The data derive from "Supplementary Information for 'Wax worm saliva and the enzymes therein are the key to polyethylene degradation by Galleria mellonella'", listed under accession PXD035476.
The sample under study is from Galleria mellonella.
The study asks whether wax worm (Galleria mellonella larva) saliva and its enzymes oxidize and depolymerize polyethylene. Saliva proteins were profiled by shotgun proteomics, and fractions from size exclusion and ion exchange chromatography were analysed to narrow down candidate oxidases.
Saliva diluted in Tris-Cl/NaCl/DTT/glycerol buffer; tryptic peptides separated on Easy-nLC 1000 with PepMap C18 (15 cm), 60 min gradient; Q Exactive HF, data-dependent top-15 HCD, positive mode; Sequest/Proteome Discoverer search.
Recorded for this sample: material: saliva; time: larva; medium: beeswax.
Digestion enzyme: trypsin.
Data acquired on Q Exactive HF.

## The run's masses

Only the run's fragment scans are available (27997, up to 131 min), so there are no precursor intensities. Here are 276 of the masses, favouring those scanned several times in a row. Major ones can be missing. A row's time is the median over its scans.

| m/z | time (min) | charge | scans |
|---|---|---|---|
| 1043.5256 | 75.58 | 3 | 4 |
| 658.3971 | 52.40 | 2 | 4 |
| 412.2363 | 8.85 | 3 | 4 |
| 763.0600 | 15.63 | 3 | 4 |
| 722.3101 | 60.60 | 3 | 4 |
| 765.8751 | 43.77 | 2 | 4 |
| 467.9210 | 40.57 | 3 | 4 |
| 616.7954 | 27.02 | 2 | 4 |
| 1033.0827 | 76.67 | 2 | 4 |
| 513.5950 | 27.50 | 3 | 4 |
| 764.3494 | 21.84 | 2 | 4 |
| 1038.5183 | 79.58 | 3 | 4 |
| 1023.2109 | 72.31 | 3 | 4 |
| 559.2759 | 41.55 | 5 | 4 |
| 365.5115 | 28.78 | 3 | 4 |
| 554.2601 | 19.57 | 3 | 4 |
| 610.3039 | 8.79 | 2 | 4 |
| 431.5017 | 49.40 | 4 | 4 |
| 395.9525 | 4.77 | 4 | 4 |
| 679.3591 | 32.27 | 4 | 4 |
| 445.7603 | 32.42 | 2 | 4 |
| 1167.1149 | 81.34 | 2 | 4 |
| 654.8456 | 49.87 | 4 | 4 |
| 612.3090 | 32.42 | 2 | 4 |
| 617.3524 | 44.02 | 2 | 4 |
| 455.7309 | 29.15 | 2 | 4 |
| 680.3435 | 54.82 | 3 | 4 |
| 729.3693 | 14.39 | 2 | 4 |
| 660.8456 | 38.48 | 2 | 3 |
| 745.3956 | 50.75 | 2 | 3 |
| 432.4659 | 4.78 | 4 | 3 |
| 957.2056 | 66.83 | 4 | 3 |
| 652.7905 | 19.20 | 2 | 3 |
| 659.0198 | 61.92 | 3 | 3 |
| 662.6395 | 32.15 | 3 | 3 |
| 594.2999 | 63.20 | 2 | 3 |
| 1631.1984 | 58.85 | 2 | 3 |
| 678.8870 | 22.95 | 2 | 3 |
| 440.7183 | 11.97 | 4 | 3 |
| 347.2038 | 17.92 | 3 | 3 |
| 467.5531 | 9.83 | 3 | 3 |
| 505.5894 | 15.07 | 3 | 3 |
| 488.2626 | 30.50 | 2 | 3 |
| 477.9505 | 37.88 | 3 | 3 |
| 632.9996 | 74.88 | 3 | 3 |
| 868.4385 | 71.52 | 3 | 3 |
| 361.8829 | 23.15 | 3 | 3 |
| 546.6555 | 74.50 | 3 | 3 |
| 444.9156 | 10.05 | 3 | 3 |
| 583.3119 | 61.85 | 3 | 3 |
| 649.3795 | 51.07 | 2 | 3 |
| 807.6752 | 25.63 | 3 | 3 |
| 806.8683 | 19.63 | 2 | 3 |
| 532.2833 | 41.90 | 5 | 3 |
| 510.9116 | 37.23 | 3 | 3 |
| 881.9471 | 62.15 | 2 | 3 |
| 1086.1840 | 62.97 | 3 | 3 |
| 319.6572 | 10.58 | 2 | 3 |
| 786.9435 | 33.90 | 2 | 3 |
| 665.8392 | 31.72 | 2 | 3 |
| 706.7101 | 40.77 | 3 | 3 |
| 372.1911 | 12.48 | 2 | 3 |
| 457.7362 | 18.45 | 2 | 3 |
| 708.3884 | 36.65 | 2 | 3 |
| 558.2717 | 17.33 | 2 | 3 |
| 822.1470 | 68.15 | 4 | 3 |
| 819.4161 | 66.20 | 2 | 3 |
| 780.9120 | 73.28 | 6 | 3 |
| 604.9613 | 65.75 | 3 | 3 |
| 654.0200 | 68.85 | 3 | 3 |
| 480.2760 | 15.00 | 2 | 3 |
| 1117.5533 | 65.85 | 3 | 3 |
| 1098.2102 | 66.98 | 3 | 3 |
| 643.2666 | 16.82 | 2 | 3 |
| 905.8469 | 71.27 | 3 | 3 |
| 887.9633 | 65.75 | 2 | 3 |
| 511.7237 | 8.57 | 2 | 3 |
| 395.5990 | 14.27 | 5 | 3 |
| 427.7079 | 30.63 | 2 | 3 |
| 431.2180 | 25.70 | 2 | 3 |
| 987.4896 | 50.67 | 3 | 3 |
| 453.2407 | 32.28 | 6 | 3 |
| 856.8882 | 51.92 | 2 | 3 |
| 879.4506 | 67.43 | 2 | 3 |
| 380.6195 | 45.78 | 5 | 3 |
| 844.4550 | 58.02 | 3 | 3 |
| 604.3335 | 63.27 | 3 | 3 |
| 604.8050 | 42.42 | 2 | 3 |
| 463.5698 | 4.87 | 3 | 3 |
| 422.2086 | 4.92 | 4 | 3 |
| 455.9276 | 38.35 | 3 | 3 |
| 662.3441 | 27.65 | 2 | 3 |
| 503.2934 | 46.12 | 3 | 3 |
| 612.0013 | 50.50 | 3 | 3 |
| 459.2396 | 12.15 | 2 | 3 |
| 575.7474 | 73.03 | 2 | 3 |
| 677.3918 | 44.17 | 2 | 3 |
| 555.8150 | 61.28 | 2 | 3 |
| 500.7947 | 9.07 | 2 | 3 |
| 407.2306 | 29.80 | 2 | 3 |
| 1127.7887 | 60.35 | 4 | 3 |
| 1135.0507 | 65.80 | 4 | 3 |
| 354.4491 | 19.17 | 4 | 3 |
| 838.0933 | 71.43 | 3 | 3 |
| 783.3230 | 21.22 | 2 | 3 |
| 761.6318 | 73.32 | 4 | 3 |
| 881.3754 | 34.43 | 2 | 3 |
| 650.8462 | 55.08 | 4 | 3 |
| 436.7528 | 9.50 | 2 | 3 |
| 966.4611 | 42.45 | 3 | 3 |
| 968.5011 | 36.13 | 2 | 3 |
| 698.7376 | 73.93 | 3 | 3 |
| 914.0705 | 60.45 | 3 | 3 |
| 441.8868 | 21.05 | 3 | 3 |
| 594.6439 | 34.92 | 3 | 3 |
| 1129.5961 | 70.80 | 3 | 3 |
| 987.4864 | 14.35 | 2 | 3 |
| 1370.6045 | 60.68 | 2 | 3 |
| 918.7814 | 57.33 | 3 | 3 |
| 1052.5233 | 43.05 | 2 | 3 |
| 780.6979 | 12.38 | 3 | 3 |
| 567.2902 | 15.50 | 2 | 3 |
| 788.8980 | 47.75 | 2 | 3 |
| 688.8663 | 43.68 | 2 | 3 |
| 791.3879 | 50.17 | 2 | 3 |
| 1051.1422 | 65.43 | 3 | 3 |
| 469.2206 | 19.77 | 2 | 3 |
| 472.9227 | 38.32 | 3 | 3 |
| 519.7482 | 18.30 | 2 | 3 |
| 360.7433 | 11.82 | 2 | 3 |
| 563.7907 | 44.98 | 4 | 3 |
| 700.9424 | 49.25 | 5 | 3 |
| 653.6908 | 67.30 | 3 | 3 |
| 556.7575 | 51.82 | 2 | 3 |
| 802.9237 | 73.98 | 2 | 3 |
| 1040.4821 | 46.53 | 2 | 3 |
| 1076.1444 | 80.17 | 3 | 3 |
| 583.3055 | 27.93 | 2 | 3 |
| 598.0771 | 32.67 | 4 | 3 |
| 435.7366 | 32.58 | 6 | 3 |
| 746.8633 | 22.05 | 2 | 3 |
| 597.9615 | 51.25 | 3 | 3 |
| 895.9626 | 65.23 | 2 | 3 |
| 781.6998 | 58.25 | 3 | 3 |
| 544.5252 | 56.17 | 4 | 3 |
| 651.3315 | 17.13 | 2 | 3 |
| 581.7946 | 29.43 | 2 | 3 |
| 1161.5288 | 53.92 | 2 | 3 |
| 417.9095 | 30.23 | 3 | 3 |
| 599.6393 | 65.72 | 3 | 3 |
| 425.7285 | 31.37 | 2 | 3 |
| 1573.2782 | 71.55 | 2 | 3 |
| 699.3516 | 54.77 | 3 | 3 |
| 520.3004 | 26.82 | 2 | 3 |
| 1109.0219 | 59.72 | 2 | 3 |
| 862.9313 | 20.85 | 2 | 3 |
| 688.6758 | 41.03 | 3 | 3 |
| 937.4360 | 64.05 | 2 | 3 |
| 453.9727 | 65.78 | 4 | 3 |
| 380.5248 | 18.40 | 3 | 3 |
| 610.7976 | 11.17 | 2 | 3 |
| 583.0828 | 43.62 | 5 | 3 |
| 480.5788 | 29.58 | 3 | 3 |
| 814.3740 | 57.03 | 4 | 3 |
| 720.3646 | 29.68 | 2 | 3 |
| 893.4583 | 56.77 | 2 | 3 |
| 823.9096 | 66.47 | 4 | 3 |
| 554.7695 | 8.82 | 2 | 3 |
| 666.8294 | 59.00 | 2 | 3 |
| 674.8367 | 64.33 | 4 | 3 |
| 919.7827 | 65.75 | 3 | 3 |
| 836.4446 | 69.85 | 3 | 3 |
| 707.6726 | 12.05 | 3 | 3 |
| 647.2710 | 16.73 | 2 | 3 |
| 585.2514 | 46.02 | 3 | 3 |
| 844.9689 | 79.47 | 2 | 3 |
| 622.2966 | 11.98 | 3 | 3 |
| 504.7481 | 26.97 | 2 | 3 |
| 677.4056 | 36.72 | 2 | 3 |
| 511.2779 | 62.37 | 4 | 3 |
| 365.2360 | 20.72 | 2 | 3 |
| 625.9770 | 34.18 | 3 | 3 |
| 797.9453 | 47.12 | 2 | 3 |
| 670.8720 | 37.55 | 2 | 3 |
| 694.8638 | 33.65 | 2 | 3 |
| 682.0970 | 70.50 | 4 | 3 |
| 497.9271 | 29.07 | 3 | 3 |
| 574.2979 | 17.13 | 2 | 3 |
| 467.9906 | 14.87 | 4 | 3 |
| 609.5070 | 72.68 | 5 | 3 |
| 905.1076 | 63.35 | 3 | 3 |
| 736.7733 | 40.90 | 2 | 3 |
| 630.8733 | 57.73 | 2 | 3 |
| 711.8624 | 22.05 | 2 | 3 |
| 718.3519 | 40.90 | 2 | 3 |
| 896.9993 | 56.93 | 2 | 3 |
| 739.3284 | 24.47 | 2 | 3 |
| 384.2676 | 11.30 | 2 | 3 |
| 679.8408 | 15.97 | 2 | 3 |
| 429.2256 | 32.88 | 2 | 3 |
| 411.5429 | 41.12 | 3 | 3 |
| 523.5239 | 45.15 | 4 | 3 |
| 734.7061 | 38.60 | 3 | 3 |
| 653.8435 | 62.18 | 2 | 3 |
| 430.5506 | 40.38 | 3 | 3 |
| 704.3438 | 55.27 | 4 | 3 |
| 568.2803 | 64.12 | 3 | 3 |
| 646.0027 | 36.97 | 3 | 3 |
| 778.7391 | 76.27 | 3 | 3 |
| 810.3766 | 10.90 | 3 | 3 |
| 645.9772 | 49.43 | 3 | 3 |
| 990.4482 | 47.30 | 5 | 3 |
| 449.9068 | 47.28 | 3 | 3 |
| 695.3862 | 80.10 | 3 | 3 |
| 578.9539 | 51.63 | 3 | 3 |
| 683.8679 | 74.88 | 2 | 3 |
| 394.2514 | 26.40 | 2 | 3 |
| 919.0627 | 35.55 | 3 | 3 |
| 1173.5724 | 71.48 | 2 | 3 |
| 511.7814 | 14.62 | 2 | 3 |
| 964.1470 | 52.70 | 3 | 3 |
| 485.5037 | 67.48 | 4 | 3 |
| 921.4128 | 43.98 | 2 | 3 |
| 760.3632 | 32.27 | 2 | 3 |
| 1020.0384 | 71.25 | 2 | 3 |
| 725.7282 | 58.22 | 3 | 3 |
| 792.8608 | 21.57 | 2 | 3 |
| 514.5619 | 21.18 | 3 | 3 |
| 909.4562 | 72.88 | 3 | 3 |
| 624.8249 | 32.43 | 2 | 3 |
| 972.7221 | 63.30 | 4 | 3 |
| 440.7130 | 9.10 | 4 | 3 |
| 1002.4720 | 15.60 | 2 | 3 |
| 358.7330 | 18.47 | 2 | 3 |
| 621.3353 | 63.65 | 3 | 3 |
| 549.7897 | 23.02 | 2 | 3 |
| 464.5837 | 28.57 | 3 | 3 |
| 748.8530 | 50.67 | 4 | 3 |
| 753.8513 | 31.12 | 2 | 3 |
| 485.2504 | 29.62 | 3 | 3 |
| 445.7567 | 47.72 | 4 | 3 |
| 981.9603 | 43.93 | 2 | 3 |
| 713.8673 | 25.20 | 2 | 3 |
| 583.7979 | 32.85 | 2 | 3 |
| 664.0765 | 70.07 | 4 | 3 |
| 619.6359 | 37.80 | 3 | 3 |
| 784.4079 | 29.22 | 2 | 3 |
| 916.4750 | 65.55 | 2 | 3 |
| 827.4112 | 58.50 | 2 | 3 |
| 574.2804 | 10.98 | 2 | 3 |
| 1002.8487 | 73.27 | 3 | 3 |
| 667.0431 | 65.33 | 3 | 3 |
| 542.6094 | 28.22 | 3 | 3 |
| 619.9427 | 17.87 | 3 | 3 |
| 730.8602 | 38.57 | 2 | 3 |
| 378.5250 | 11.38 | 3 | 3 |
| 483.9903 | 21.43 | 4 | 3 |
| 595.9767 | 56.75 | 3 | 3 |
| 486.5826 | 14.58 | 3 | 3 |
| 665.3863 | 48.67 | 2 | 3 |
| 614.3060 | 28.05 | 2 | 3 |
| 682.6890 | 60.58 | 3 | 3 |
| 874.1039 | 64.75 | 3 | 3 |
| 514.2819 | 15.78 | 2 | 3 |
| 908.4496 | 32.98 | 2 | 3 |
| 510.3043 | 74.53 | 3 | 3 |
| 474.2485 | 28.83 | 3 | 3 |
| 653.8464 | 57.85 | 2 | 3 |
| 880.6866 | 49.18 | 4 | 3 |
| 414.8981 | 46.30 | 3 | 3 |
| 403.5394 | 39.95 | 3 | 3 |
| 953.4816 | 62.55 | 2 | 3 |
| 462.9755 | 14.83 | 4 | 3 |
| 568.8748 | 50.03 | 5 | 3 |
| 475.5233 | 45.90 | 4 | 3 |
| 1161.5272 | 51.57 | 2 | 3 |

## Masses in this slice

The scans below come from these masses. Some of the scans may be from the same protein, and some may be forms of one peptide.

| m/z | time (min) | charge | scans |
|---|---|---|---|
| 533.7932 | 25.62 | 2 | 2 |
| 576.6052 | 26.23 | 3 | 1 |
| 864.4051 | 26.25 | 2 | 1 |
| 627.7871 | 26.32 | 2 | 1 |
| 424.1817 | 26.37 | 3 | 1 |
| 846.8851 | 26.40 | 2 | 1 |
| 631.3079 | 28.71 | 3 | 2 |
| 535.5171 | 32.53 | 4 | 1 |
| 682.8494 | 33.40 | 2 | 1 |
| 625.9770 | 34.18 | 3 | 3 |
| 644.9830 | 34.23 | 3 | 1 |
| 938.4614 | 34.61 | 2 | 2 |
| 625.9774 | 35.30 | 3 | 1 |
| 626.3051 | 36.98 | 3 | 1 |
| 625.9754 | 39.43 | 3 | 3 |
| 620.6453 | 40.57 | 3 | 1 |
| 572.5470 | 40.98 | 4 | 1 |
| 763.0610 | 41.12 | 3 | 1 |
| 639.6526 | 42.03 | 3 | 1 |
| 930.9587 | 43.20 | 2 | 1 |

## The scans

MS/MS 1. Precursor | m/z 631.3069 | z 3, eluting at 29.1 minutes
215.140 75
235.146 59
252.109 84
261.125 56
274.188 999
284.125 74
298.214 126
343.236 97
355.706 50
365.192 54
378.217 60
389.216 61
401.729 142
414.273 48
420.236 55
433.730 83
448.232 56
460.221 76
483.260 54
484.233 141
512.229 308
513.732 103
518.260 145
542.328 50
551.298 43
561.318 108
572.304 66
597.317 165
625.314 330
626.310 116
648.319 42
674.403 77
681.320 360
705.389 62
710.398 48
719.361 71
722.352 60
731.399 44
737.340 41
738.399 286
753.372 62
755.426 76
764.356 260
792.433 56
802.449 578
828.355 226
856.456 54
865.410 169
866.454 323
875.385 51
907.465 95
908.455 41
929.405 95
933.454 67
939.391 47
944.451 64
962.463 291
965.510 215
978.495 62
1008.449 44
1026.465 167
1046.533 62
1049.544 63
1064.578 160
Assignments:
ion	m/z
y2	274.19
y3	389.22
y4	518.26
y5	681.32
y6	828.36
y7	929.41
y8	1026.47
y8 2+	513.73
b2	261.13
b4	512.23
b5	625.31
b6	738.40
b7	866.45
b7 2+	433.73
y6-CH4SO	764.36
y7-CH4SO	865.41
y8-CH4SO	962.46
y8-H2O	1008.45
b4-CH4SO	448.23
b5-CH4SO	561.32
b6-CH4SO	674.40
a4	484.23
a5	597.32
a6	710.40
int NH	252.11
int NHI	365.19
Best match: LM(+15.99)NHILQPTM(+15.99)YEDVR, probability 99%

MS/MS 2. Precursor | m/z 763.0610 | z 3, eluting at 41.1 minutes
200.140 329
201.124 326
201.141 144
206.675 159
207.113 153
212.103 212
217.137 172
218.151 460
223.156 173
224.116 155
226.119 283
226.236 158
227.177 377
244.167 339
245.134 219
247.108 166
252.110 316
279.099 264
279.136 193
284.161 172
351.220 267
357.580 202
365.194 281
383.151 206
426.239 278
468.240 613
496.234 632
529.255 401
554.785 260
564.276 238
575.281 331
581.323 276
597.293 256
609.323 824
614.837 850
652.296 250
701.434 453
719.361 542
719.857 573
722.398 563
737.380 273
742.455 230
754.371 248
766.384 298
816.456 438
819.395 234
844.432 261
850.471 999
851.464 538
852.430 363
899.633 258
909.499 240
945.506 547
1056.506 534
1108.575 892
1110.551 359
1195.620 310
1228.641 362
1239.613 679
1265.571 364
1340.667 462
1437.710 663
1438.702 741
Assignments:
ion	m/z
y2	218.15
y6	701.43
y6 2+	351.22
y7	816.46
y8	945.51
y9	1108.58
y9 2+	554.79
y10	1239.61
y11	1340.67
y12	1437.71
y12 2+	719.36
b2	245.13
b4	496.23
b5	609.32
b6	722.40
b7	850.47
y2-H2O	200.14
y2-NH3	201.12
a2	217.14
a4	468.24
a5	581.32
int NH-CO	224.12
int QP	226.12
int IL	227.18
int NH	252.11
int NHI	365.19
int MNH	383.15
y12 2+ isotope	719.86
y12 isotope	1438.70
Best match: LMNHILQPTMYEDVREVAK, probability 99%

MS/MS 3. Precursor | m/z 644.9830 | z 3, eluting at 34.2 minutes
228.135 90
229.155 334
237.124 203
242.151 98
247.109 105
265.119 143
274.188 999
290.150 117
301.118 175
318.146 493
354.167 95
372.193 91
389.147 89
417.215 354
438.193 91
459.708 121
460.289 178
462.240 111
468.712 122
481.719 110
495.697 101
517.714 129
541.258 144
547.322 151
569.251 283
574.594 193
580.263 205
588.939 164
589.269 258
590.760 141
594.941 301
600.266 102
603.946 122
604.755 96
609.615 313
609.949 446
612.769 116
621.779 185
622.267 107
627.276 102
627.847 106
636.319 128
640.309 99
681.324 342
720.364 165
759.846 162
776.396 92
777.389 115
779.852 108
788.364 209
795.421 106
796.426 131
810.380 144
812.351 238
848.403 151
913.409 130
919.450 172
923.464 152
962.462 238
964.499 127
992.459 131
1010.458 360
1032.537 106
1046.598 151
Assignments:
ion	m/z
y2	274.19
y5	681.32
y6	812.35
y7	913.41
y8	1010.46
b2	318.15
b4	569.25
b6	795.42
b7	923.46
b7 2+	462.24
y3-NH3	372.19
y8-H2O	992.46
a2	290.15
a4	541.26
Best match: (+57.02)-LM(+15.99)NHILQPTMYEDVR, probability 80% / LM(+15.99)NH(+57.02)ILQPTMYEDVR, probability 10%
These differ only in where the modification sits.

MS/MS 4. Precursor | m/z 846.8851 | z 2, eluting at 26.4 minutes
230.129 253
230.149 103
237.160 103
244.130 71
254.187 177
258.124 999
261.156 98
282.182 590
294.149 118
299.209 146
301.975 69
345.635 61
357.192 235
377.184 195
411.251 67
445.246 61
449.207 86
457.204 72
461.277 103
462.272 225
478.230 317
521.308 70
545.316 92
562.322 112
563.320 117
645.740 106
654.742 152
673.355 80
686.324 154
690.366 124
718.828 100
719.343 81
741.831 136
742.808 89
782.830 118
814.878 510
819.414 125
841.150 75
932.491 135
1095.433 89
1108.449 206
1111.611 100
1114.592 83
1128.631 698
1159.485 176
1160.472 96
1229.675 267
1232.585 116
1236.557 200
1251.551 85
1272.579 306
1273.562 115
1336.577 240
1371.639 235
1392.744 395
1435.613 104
Assignments: nothing assigned
Best match: none found

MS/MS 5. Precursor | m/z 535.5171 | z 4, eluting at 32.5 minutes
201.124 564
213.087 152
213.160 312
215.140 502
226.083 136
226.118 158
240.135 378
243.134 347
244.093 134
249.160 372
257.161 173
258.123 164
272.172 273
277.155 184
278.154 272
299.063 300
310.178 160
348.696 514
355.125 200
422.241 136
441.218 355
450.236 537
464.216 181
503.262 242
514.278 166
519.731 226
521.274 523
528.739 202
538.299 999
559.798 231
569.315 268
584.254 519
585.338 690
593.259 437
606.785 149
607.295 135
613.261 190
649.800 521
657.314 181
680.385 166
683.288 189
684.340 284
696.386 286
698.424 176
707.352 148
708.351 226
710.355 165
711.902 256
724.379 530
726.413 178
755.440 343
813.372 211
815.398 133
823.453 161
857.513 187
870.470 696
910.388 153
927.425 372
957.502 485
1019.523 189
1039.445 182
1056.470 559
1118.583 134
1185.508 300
Assignments:
ion	m/z
y2	278.15
y3	441.22
y4	569.32
y5	684.34
y7	927.43
y7 2+	464.22
y8	1056.47
y8 2+	528.74
y9	1185.51
y9 2+	593.26
y10 2+	649.80
y8-NH3	1039.45
y8-H2O 2+	519.73
y9-H2O 2+	584.25
b5-H2O	538.30
b6-H2O	724.38
b7-H2O	823.45
a2	201.12
int AK(+57.02)AW	514.28
Best match: EVAK(+57.02)AWVLEENEDKYMK, probability 45% / (+57.02)-EVAKAWVLEENEDKYMK, probability 15% / E(+57.02)VAKAWVLEENEDKYMK, probability 15% / another sequence or form, probability 25%
These differ only in where the modification sits.

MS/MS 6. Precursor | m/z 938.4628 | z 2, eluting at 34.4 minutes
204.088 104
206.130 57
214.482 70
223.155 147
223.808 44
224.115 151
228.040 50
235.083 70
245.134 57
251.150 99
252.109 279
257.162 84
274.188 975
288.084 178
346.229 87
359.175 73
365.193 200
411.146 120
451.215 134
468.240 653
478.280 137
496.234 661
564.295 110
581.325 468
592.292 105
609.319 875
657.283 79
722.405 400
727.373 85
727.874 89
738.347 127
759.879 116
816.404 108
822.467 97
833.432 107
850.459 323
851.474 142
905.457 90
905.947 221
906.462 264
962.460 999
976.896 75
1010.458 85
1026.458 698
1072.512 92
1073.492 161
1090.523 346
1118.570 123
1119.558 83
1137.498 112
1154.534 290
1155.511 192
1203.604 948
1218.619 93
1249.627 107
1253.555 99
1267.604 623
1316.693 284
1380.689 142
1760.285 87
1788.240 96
Against scan 1, this peptide measures about 15.99 Da lighter. The peaks in common include that scan's y2 and y8. Shifted by that mass: scan 1's b2 to 245.13, b4 to 496.23, b5 to 609.32, b6 to 722.41, b7 to 850.46.
Assignments:
ion	m/z
y2	274.19
y8	1026.46
y9	1154.53
y10	1267.60
y11	1380.69
y13 2+	816.40
b2	245.13
b3	359.18
b4	496.23
b5	609.32
b6	722.41
b7	850.46
y2-NH3	257.16
y8-CH4SO	962.46
y9-CH4SO	1090.52
y9-NH3	1137.50
y10-CH4SO	1203.60
y11-CH4SO	1316.69
b5-NH3	592.29
b7-NH3	833.43
a4	468.24
a5	581.33
a7	822.47
precursor-CH4SO 2+	906.46
int HI-CO	223.16
int NH-CO	224.12
int HI	251.15
int NH	252.11
int NHI	365.19
int NHIL	478.28
Best match: LMNHILQPTM(+15.99)YEDVR, probability 99%

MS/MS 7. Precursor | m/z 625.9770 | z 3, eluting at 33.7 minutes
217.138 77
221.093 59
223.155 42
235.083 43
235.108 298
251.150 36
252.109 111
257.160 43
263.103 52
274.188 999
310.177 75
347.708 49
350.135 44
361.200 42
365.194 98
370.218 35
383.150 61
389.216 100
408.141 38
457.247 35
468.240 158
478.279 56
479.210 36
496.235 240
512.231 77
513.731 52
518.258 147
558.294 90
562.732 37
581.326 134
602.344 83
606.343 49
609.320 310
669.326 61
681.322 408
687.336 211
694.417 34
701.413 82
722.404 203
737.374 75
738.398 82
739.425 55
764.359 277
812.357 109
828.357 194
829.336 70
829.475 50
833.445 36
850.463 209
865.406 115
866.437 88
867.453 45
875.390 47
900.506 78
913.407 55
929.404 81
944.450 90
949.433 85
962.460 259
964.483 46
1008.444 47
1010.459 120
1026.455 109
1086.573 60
The same neutral mass as scan 6, at another charge. Shared peaks include scan 6's b4, b5, b6, b7, y2 and y8.
Assignments:
ion	m/z
y2	274.19
y3	389.22
y4	518.26
y5	681.32
y6	828.36
y7	929.40
y8	1026.46
y8 2+	513.73
b4	496.24
b5	609.32
b6	722.40
b7	850.46
y2-NH3	257.16
y6-CH4SO	764.36
y7-CH4SO	865.41
y8-CH4SO	962.46
y8-H2O	1008.44
b4-NH3	479.21
a2	217.14
a4	468.24
a5	581.33
int HI-CO	223.16
int HI	251.15
int NH	252.11
int NHI	365.19
int MNH	383.15
int YED	408.14
int NHIL	478.28
Best match: LMNHILQPTM(+15.99)YEDVR, probability 99%

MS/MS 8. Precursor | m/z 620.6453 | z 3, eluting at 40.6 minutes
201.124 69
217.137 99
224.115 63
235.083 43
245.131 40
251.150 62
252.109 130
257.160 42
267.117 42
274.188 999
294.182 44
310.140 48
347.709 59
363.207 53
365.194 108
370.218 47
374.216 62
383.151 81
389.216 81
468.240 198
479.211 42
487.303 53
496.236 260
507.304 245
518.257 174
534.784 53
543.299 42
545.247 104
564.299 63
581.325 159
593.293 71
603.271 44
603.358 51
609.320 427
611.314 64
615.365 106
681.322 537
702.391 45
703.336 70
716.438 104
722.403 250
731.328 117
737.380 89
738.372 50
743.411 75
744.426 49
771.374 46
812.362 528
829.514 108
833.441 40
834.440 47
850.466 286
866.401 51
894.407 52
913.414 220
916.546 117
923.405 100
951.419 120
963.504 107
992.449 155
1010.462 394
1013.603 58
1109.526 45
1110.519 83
Relative to scan 7, the neutral mass is about 16.00 Da lighter. Shared peaks include that scan's b4, b5, b6, b7, y2, y3, y4 and y5. Moved by the same mass: that scan's y6 to 812.36, y7 to 913.41, y8 to 1010.46.
Assignments:
ion	m/z
y2	274.19
y3	389.22
y4	518.26
y5	681.32
y6	812.36
y7	913.41
y8	1010.46
b2	245.13
b4	496.24
b5	609.32
b6	722.40
b7	850.47
y2-NH3	257.16
y8-H2O	992.45
b4-NH3	479.21
b7-NH3	833.44
a2	217.14
a4	468.24
a5	581.33
int NH-CO	224.12
int HI	251.15
int NH	252.11
int NHI	365.19
int MNH	383.15
Best match: LMNHILQPTMYEDVR, probability 99%

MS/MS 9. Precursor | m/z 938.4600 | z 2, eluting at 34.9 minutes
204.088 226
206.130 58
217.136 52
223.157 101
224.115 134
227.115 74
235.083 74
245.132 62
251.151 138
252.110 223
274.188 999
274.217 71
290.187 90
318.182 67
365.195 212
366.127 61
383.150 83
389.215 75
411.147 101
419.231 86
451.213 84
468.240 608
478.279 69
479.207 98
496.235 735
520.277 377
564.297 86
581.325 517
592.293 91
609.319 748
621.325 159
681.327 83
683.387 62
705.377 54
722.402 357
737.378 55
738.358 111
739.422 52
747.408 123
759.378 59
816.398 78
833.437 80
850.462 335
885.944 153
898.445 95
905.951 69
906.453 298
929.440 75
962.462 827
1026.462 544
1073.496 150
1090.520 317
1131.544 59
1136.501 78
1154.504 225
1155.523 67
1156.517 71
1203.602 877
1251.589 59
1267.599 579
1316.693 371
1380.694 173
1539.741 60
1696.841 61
Same neutral mass as scan 7, in a different charge state. The peaks in common include that scan's b4, b5, b6, b7, y2, y3, y5 and y8.
Assignments:
ion	m/z
y2	274.19
y3	389.22
y5	681.33
y8	1026.46
y10	1267.60
y11	1380.69
y12 2+	759.38
y13 2+	816.40
b2	245.13
b4	496.24
b5	609.32
b6	722.40
b7	850.46
y8-CH4SO	962.46
y9-CH4SO	1090.52
y9-H2O	1136.50
y10-CH4SO	1203.60
y11-CH4SO	1316.69
b4-NH3	479.21
b5-NH3	592.29
b6-NH3	705.38
b7-NH3	833.44
a2	217.14
a4	468.24
a5	581.33
int HI-CO	223.16
int NH-CO	224.12
int HI	251.15
int NH	252.11
int NHI	365.20
int MNH	383.15
int NHIL	478.28
Best match: LMNHILQPTM(+15.99)YEDVR, probability 99%

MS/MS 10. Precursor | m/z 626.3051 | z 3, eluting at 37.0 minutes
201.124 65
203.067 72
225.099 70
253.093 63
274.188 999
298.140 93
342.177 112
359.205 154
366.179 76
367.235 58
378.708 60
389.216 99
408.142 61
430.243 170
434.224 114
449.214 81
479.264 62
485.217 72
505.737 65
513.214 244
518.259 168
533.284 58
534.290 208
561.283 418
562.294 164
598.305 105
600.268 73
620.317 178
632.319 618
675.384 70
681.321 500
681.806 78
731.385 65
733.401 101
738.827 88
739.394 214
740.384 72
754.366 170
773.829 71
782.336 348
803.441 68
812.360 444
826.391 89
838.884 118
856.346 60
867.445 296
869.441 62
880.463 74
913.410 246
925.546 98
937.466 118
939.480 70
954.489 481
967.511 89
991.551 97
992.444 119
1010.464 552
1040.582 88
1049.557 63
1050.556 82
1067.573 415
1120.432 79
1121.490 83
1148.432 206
Compared with scan 7, the neutral mass is about 0.98 Da heavier. Shared peaks include that scan's y2, y3, y4 and y5.
Assignments:
ion	m/z
y2	274.19
y3	389.22
y4	518.26
y5	681.32
y6	812.36
y7	913.41
y8	1010.46
y8 2+	505.74
b4	513.21
b7	867.45
b7 2+	434.22
y8-H2O	992.44
y9-NH3	1121.49
b4-CH4SO	449.21
b6-CH4SO	675.38
b7-CH4SO	803.44
a4	485.22
int N(+0.98)HI	366.18
int YED	408.14
int N(+0.98)HIL	479.26
Best match: LM(+15.99)N(+0.98)HILQPTMYEDVR, probability 95%

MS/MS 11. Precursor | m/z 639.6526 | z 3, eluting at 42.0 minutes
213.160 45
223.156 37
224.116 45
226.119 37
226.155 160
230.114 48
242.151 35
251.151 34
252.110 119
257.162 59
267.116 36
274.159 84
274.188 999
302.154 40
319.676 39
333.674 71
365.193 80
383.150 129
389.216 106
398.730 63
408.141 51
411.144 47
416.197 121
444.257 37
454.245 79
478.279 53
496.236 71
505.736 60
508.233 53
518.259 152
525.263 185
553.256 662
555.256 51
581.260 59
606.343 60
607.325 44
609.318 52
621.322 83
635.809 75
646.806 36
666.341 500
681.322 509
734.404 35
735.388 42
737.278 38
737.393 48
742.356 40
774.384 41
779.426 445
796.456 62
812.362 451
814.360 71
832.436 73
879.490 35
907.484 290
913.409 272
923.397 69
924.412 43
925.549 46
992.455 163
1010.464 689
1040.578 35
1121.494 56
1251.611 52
Relative to scan 8, this peptide measures about 57.02 Da heavier. The peaks in common include scan 8's y2, y3, y4, y5, y6, y7 and y8. Shifted by that mass: scan 8's b2 to 302.15, b4 to 553.26, b5 to 666.34, b6 to 779.43, b7 to 907.48.
Assignments:
ion	m/z
y2	274.19
y3	389.22
y4	518.26
y5	681.32
y6	812.36
y7	913.41
y8	1010.46
y8 2+	505.74
y10	1251.61
b2	302.15
b3	416.20
b4	553.26
b5	666.34
b5 2+	333.67
b6	779.43
b7	907.48
b7 2+	454.25
y2-NH3	257.16
y8-H2O	992.46
y9-NH3	1121.49
a2	274.16
a4	525.26
a7	879.49
int HI-CO	223.16
int NH-CO	224.12
int QP	226.12
int LQ	242.15
int HI	251.15
int NH	252.11
int NHI	365.19
int MNH	383.15
int YED	408.14
int NHIL	478.28
int MNHI	496.24
int PTMYED	737.28
Best match: (+57.02)-LMNHILQPTMYEDVR, probability 60% / LM(+57.02)NHILQPTMYEDVR, probability 15% / another sequence or form, probability 25%
These differ only in where the modification sits.

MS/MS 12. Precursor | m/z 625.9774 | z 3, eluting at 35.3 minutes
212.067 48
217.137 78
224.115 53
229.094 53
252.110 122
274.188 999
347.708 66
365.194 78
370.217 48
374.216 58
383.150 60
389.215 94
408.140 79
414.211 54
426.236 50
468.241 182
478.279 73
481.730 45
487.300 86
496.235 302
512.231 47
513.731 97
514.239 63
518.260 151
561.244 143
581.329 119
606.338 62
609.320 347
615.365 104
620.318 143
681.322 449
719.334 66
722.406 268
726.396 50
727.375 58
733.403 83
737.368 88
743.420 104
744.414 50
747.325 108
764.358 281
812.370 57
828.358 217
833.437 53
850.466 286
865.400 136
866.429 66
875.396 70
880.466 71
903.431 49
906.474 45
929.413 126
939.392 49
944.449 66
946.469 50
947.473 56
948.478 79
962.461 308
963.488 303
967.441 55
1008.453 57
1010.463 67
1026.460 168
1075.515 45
Same neutral mass as scan 6, at another charge. Shared peaks include that scan's b4, b5, b6, b7, y2 and y8.
Assignments:
ion	m/z
y2	274.19
y3	389.22
y4	518.26
y5	681.32
y6	828.36
y7	929.41
y8	1026.46
y8 2+	513.73
b4	496.24
b5	609.32
b6	722.41
b7	850.47
y6-CH4SO	764.36
y8-CH4SO	962.46
y8-H2O	1008.45
b7-NH3	833.44
a2	217.14
a4	468.24
a5	581.33
int NH-CO	224.12
int NH	252.11
int NHI	365.19
int MNH	383.15
int YED	408.14
int NHIL	478.28
Best match: LMNHILQPTM(+15.99)YEDVR, probability 99%

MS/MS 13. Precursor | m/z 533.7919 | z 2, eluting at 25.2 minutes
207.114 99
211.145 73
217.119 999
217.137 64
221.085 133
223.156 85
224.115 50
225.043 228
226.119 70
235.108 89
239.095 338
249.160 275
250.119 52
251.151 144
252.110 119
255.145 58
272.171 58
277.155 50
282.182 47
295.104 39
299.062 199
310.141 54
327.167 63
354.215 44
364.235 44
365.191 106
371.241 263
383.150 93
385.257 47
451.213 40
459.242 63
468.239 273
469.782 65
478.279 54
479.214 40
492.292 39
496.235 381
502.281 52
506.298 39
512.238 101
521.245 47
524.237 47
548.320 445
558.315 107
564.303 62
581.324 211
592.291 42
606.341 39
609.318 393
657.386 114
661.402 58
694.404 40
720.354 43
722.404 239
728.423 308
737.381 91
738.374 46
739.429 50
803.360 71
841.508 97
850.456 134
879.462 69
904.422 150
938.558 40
Against scan 8, this peptide measures about 793.34 Da lighter. Recurring here: that scan's b4, b5, b6 and b7. Moved by the same mass: that scan's y8 to 217.12 (y2 here).
Assignments:
ion	m/z
y2	217.12
b4	496.24
b5	609.32
b6	722.40
b7	850.46
y3-H2O	327.17
y8-H2O 2+	468.24
b5-NH3	592.29
a2	217.14
a5	581.32
a6	694.40
int HIL	364.24
int NHI	365.19
int MNH	383.15
int NHIL	478.28
int HILQ	492.29
Best match: LMNHILQPT, probability 95%

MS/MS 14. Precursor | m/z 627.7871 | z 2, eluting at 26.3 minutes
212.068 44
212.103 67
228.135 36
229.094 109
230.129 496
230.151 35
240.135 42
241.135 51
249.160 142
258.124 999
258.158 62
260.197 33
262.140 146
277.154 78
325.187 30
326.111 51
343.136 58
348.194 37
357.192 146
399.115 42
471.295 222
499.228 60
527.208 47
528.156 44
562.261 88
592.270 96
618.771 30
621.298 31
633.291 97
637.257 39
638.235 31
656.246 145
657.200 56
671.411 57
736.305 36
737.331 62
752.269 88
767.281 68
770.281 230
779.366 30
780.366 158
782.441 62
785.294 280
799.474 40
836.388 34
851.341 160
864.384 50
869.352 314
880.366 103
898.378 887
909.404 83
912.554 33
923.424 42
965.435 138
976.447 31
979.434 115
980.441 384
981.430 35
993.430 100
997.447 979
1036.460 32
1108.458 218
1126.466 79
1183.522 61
Assignments:
ion	m/z
y2	262.14
y6	785.29
y7	898.38
y8	997.45
y8 2+	499.23
y9	1183.52
y9 2+	592.27
b2	258.12
b3	357.19
b5	621.30
b7	864.38
b8	993.43
b9	1108.46
y6-H2O	767.28
y7-H2O	880.37
y8-H2O	979.43
a2	230.13
a7	836.39
a8	965.44
Best match: AWVLEENEDK with a sodium ion in place of a proton (+21.982 Da) (unlocalised), probability 90%

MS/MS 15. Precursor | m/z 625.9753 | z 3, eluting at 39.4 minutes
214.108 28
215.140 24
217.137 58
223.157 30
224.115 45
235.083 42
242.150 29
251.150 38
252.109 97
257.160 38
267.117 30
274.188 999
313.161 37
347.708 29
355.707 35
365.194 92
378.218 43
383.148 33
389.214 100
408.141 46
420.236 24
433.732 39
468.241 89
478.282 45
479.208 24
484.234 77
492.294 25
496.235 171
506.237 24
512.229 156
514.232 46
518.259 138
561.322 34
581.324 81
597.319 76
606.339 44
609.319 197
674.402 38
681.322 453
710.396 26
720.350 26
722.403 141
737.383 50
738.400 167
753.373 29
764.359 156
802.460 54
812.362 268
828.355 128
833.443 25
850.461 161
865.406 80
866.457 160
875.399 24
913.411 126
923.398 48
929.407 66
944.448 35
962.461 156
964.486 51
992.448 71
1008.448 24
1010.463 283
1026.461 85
The same neutral mass as scan 9, at another charge, but 5 min later. The peaks in common include scan 9's b4, b5, b6, b7, y2, y3, y5 and y8.
Assignments:
ion	m/z
y2	274.19
y3	389.21
y4	518.26
y5	681.32
y6	828.36
y7	929.41
y8	1026.46
b4	496.24
b5	609.32
b6	722.40
b7	850.46
y2-NH3	257.16
y6-CH4SO	764.36
y7-CH4SO	865.41
y8-CH4SO	962.46
y8-H2O	1008.45
b4-NH3	479.21
b7-NH3	833.44
a2	217.14
a4	468.24
a5	581.32
int HI-CO	223.16
int NH-CO	224.12
int LQ	242.15
int HI	251.15
int NH	252.11
int NHI	365.19
int MNH	383.15
int YED	408.14
int HILQ	492.29
Best match: LMNHILQPTM(+15.99)YEDVR, probability 85% / LM(+15.99)NHILQPTMYEDVR, probability 10%
These differ only in where the modification sits.

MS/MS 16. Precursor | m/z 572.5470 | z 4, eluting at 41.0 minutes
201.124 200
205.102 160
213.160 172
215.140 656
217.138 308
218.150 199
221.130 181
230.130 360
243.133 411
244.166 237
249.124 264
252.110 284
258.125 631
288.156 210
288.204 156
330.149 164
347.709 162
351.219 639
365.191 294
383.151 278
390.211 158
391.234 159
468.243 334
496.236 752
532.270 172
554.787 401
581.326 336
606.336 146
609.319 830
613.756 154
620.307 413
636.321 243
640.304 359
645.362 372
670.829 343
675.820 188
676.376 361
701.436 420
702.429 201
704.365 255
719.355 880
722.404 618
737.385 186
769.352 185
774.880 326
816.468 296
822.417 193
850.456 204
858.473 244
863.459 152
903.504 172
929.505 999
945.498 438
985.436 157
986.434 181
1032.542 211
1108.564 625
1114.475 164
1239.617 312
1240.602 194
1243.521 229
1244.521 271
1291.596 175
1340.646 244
The same neutral mass as scan 2, in a different charge state and at about the same time. Recurring here: scan 2's y6 2+, y7, y8, y9, y9 2+, y10, y11 and y12 2+.
Assignments:
ion	m/z
y2	218.15
y6	701.44
y6 2+	351.22
y7	816.47
y8	945.50
y9	1108.56
y9 2+	554.79
y10	1239.62
y10 2+	620.31
y11	1340.65
y11 2+	670.83
y12 2+	719.36
b4	496.24
b5	609.32
b6	722.40
b7	850.46
y2-NH3	201.12
y13-NH3 2+	774.88
b8-H2O	929.51
a2	217.14
a4	468.24
a5	581.33
int NH	252.11
int PTM	330.15
int NHI	365.19
int MNH	383.15
Best match: LMNHILQPTMYEDVREVAK, probability 99%

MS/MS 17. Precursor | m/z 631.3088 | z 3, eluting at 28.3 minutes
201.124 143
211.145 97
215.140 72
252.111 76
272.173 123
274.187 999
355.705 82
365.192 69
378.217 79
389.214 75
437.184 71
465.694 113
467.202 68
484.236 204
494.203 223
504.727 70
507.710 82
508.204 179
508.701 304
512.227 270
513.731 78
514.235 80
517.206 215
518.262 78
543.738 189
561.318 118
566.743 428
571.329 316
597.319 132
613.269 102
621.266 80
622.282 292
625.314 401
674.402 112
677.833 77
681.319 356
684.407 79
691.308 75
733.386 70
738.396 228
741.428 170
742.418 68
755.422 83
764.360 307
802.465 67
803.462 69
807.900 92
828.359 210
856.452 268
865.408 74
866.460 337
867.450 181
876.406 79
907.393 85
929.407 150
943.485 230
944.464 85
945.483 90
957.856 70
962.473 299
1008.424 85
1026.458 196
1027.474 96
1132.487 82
The same precursor as scan 1. Recurring here: scan 1's y2, y3, y4, y5, y6, y7, y8 and y8 2+.
Assignments:
ion	m/z
y2	274.19
y3	389.21
y4	518.26
y5	681.32
y6	828.36
y7	929.41
y8	1026.46
y8 2+	513.73
b4	512.23
b5	625.31
b6	738.40
b7	866.46
y6-CH4SO	764.36
y7-CH4SO	865.41
y8-H2O 2+	504.73
b5-CH4SO	561.32
b6-CH4SO	674.40
b8-H2O	945.48
a4	484.24
a5	597.32
int NHI	365.19
y8 2+ isotope	514.24
Best match: LM(+15.99)NHILQPTM(+15.99)YEDVR, probability 98%

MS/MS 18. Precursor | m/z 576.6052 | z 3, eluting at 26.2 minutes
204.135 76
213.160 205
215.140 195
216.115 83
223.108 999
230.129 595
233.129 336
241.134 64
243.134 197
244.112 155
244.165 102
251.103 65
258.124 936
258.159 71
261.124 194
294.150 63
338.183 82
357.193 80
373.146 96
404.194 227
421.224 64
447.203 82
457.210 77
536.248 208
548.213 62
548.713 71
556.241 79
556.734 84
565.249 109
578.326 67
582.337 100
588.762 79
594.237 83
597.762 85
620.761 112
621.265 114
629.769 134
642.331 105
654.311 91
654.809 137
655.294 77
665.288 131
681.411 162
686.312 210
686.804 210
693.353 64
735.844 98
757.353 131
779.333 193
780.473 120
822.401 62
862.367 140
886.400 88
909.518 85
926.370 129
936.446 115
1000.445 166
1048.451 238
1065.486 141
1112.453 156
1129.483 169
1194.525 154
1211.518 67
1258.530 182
Compared with scan 14, this peptide measures about 473.23 Da heavier. Shared peaks include scan 14's b2 and b3. Shifted by that mass, divided by the ion's charge: scan 14's y6 to 1258.53 (y9 here), y8 2+ to 735.84 (y11 2+ here).
Assignments:
ion	m/z
y2	294.15
y3	457.21
y4	642.33
y5	757.35
y6	886.40
y7	1000.45
y8	1129.48
y8 2+	565.25
y9	1258.53
y9 2+	629.77
y10 2+	686.31
y11 2+	735.84
b2	258.12
b3	357.19
y5-CH4SO	693.35
y6-CH4SO	822.40
y7-CH4SO	936.45
y8-CH4SO	1065.49
y8-NH3	1112.45
y8-H2O 2+	556.24
y8-NH3 2+	556.73
y9-CH4SO	1194.53
y9-H2O 2+	620.76
y10-CH4SO 2+	654.31
a2	230.13
y9-H2O 2+ isotope	621.27
y10-CH4SO 2+ isotope	654.81
Best match: AWVLEENEDK(+57.02)YM(+15.99)K, probability 70% / another sequence or form, probability 30%

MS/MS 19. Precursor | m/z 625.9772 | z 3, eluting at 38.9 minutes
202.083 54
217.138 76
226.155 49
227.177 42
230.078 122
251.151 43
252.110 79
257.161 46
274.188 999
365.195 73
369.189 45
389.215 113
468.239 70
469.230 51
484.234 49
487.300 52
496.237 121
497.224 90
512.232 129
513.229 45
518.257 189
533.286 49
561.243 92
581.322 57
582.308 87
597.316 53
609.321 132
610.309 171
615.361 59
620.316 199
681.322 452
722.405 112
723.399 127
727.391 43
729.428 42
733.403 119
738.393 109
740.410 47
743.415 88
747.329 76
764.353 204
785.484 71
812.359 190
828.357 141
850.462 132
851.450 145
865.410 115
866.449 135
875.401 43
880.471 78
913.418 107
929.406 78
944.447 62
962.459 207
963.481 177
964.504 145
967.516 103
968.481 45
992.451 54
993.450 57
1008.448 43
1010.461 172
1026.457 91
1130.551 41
The same precursor as scan 12, but 4 min later. The peaks in common include that scan's b7, y2, y3, y4, y5, y6, y7 and y8.
Assignments:
ion	m/z
y2	274.19
y3	389.22
y4	518.26
y5	681.32
y6	828.36
y7	929.41
y8	1026.46
b4	496.24
b5	609.32
b6	722.41
b7	850.46
y2-NH3	257.16
y7-CH4SO	865.41
y8-CH4SO	962.46
y8-H2O	1008.45
a2	217.14
a4	468.24
a5	581.32
int NHI	365.20
Best match: LMNHILQPTM(+15.99)YEDVR, probability 95%
Looks chimeric with: RGEAM(+15.99)WYGYQQLQAR/3 at m/z 624.97, with y4 487.30, b5 561.24, y5 615.36, y6 743.42, b6 747.33

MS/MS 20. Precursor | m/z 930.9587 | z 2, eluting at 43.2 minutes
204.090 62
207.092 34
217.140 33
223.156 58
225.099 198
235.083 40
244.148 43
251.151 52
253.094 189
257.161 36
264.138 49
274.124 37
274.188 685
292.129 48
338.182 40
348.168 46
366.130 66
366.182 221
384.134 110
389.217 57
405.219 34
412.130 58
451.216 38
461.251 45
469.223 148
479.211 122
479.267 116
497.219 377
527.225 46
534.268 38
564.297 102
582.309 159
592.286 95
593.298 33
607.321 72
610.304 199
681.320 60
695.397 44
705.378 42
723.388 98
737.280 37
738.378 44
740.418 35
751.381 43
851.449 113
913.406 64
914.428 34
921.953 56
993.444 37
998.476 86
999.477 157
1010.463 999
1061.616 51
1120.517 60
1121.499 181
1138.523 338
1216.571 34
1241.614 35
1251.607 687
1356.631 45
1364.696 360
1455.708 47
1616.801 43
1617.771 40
Against scan 8, the neutral mass is about 0.99 Da heavier. Recurring here: that scan's y2, y3, y5, y7 and y8. Shifted by that mass: scan 8's b4 to 497.22, b5 to 610.30, b6 to 723.39, b7 to 851.45.
Assignments:
ion	m/z
y2	274.19
y3	389.22
y5	681.32
y7	913.41
y8	1010.46
y9	1138.52
y10	1251.61
y11	1364.70
y12 2+	751.38
b4	497.22
b5	610.30
b6	723.39
b7	851.45
y2-NH3	257.16
y8-NH3	993.44
y9-H2O	1120.52
y9-NH3	1121.50
b4-H2O	479.21
b5-H2O	592.29
b6-H2O	705.38
a2	217.14
a4	469.22
a5	582.31
a6	695.40
precursor-H2O 2+	921.95
int HI-CO	223.16
int N(+0.98)H-CO	225.10
int HI	251.15
int N(+0.98)H	253.09
int MN(+0.98)H	384.13
int PTMYED	737.28
Best match: LMN(+0.98)HILQPTMYEDVR, probability 98%

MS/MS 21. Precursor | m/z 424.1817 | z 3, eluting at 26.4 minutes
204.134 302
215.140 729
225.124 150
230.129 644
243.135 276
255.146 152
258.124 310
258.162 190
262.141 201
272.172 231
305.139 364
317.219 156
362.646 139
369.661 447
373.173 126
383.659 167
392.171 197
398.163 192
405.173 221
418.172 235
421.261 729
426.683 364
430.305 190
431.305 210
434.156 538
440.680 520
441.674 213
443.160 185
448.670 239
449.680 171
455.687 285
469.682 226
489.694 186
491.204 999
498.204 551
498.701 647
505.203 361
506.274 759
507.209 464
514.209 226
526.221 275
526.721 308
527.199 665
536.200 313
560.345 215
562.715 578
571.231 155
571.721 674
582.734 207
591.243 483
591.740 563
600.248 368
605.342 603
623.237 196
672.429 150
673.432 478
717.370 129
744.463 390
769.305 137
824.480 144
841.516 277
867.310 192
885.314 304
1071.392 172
Assignments: nothing assigned
Best match: unassigned

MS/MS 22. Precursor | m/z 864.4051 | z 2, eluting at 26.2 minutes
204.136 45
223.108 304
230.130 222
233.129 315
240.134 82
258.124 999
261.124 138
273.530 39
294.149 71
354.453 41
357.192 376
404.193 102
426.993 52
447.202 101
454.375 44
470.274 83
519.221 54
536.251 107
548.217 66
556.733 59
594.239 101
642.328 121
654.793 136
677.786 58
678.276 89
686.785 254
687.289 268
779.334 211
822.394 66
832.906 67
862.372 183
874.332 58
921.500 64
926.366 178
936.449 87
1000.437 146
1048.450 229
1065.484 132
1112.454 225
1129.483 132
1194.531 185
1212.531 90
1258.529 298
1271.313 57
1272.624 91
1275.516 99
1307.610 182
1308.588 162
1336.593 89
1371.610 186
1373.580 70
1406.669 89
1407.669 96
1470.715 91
Compared with scan 14, the neutral mass is about 473.24 Da heavier. Recurring here: that scan's b2 and b3. Moved by the same mass: that scan's y6 to 1258.53 (y9 here), y7 to 1371.61 (y10 here).
Assignments:
ion	m/z
y2	294.15
y4	642.33
y7	1000.44
y8	1129.48
y9	1258.53
y10	1371.61
b2	258.12
b3	357.19
b4	470.27
y6-CH4SO	822.39
y8-CH4SO	1065.48
y8-NH3	1112.45
y8-NH3 2+	556.73
y9-CH4SO	1194.53
y10-CH4SO	1307.61
a2	230.13
Best match: AWVLEENEDK(+57.02)YM(+15.99)K, probability 70% / another sequence or form, probability 30%

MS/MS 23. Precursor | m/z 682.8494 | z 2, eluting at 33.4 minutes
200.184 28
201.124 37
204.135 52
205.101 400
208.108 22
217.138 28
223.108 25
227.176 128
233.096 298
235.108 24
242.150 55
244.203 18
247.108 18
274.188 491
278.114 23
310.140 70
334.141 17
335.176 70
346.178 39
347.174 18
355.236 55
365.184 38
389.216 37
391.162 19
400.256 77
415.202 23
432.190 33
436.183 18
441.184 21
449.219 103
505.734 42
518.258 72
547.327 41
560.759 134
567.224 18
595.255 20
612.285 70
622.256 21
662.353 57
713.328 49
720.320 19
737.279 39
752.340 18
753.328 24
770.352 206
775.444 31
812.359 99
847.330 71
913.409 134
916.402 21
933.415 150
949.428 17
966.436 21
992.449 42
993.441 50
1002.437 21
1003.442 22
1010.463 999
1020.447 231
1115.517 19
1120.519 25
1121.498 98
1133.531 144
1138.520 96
Relative to scan 8, this peptide measures about 495.23 Da lighter. The peaks in common include that scan's y2, y3, y4, y6, y7 and y8. Moved by the same mass: that scan's b6 to 227.18 (b2 here), b7 to 355.24 (b3 here).
Assignments:
ion	m/z
y2	274.19
y3	389.22
y4	518.26
y6	812.36
y7	913.41
y8	1010.46
y8 2+	505.73
y9	1138.52
b2	227.18
b3	355.24
y8-H2O	992.45
y8-NH3	993.44
y9-H2O	1120.52
y9-NH3	1121.50
y9-H2O 2+	560.76
int TM-CO	205.10
int TM	233.10
int LQ	242.15
int PTMYE	622.26
int PTMYED	737.28
Best match: ILQPTMYEDVR, probability 99%

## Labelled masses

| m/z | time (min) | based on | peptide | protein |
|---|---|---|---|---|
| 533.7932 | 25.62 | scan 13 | LMNHILQPT | Basic juvenile hormone-suppressible protein 1 (A0A6J1WF64) |
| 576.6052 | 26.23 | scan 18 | AWVLEENEDK(+57.02)YM(+15.99)K (uncertain) | Basic juvenile hormone-suppressible protein 1 (A0A6J1WF64), if the peptide is right |
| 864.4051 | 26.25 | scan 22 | AWVLEENEDK(+57.02)YM(+15.99)K (uncertain) | Basic juvenile hormone-suppressible protein 1 (A0A6J1WF64), if the peptide is right |
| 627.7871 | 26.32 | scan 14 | AWVLEENEDK with a sodium ion in place of a proton (+21.982 Da); the site is not settled | Basic juvenile hormone-suppressible protein 1 (A0A6J1WF64) |
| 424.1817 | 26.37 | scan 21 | unknown | - |
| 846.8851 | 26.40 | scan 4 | unknown | - |
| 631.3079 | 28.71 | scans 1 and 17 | LM(+15.99)NHILQPTM(+15.99)YEDVR | Basic juvenile hormone-suppressible protein 1 (A0A6J1WF64) |
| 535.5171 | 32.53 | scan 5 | EVAK(+57.02)AWVLEENEDKYMK (only a guess) | Basic juvenile hormone-suppressible protein 1 (A0A6J1WF64), if the peptide is right |
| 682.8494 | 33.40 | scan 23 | ILQPTMYEDVR | Basic juvenile hormone-suppressible protein 1 (A0A6J1WF64) |
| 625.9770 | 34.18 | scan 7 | LMNHILQPTM(+15.99)YEDVR | Basic juvenile hormone-suppressible protein 1 (A0A6J1WF64) |
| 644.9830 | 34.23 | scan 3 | (+57.02)-LM(+15.99)NHILQPTMYEDVR (site uncertain) | Basic juvenile hormone-suppressible protein 1 (A0A6J1WF64) |
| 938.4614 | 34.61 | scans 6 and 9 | LMNHILQPTM(+15.99)YEDVR | Basic juvenile hormone-suppressible protein 1 (A0A6J1WF64) |
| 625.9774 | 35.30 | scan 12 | LMNHILQPTM(+15.99)YEDVR | Basic juvenile hormone-suppressible protein 1 (A0A6J1WF64) |
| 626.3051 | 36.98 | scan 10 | LM(+15.99)N(+0.98)HILQPTMYEDVR | Basic juvenile hormone-suppressible protein 1 (A0A6J1WF64) |
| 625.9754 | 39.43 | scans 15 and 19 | LMNHILQPTM(+15.99)YEDVR | Basic juvenile hormone-suppressible protein 1 (A0A6J1WF64) |
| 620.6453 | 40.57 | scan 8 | LMNHILQPTMYEDVR | Basic juvenile hormone-suppressible protein 1 (A0A6J1WF64) |
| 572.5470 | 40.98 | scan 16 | LMNHILQPTMYEDVREVAK | Basic juvenile hormone-suppressible protein 1 (A0A6J1WF64) |
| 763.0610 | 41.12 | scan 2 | LMNHILQPTMYEDVREVAK | Basic juvenile hormone-suppressible protein 1 (A0A6J1WF64) |
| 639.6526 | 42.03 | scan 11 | (+57.02)-LMNHILQPTMYEDVR (uncertain) | Basic juvenile hormone-suppressible protein 1 (A0A6J1WF64), if the peptide is right |
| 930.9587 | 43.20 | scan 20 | LMN(+0.98)HILQPTMYEDVR | Basic juvenile hormone-suppressible protein 1 (A0A6J1WF64) |

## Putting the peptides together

- Scans 1, 2, 3, 6, 7, 8, 9, 10, 12, 13, 14, 15, 16, 17, 19, 20 and 23: 5 peptides of Basic juvenile hormone-suppressible protein 1 (LOC113509921, A0A6J1WF64). These scans cover residues 51-79 of its 752 residues. Scans 5, 11, 18 and 22 may belong here too.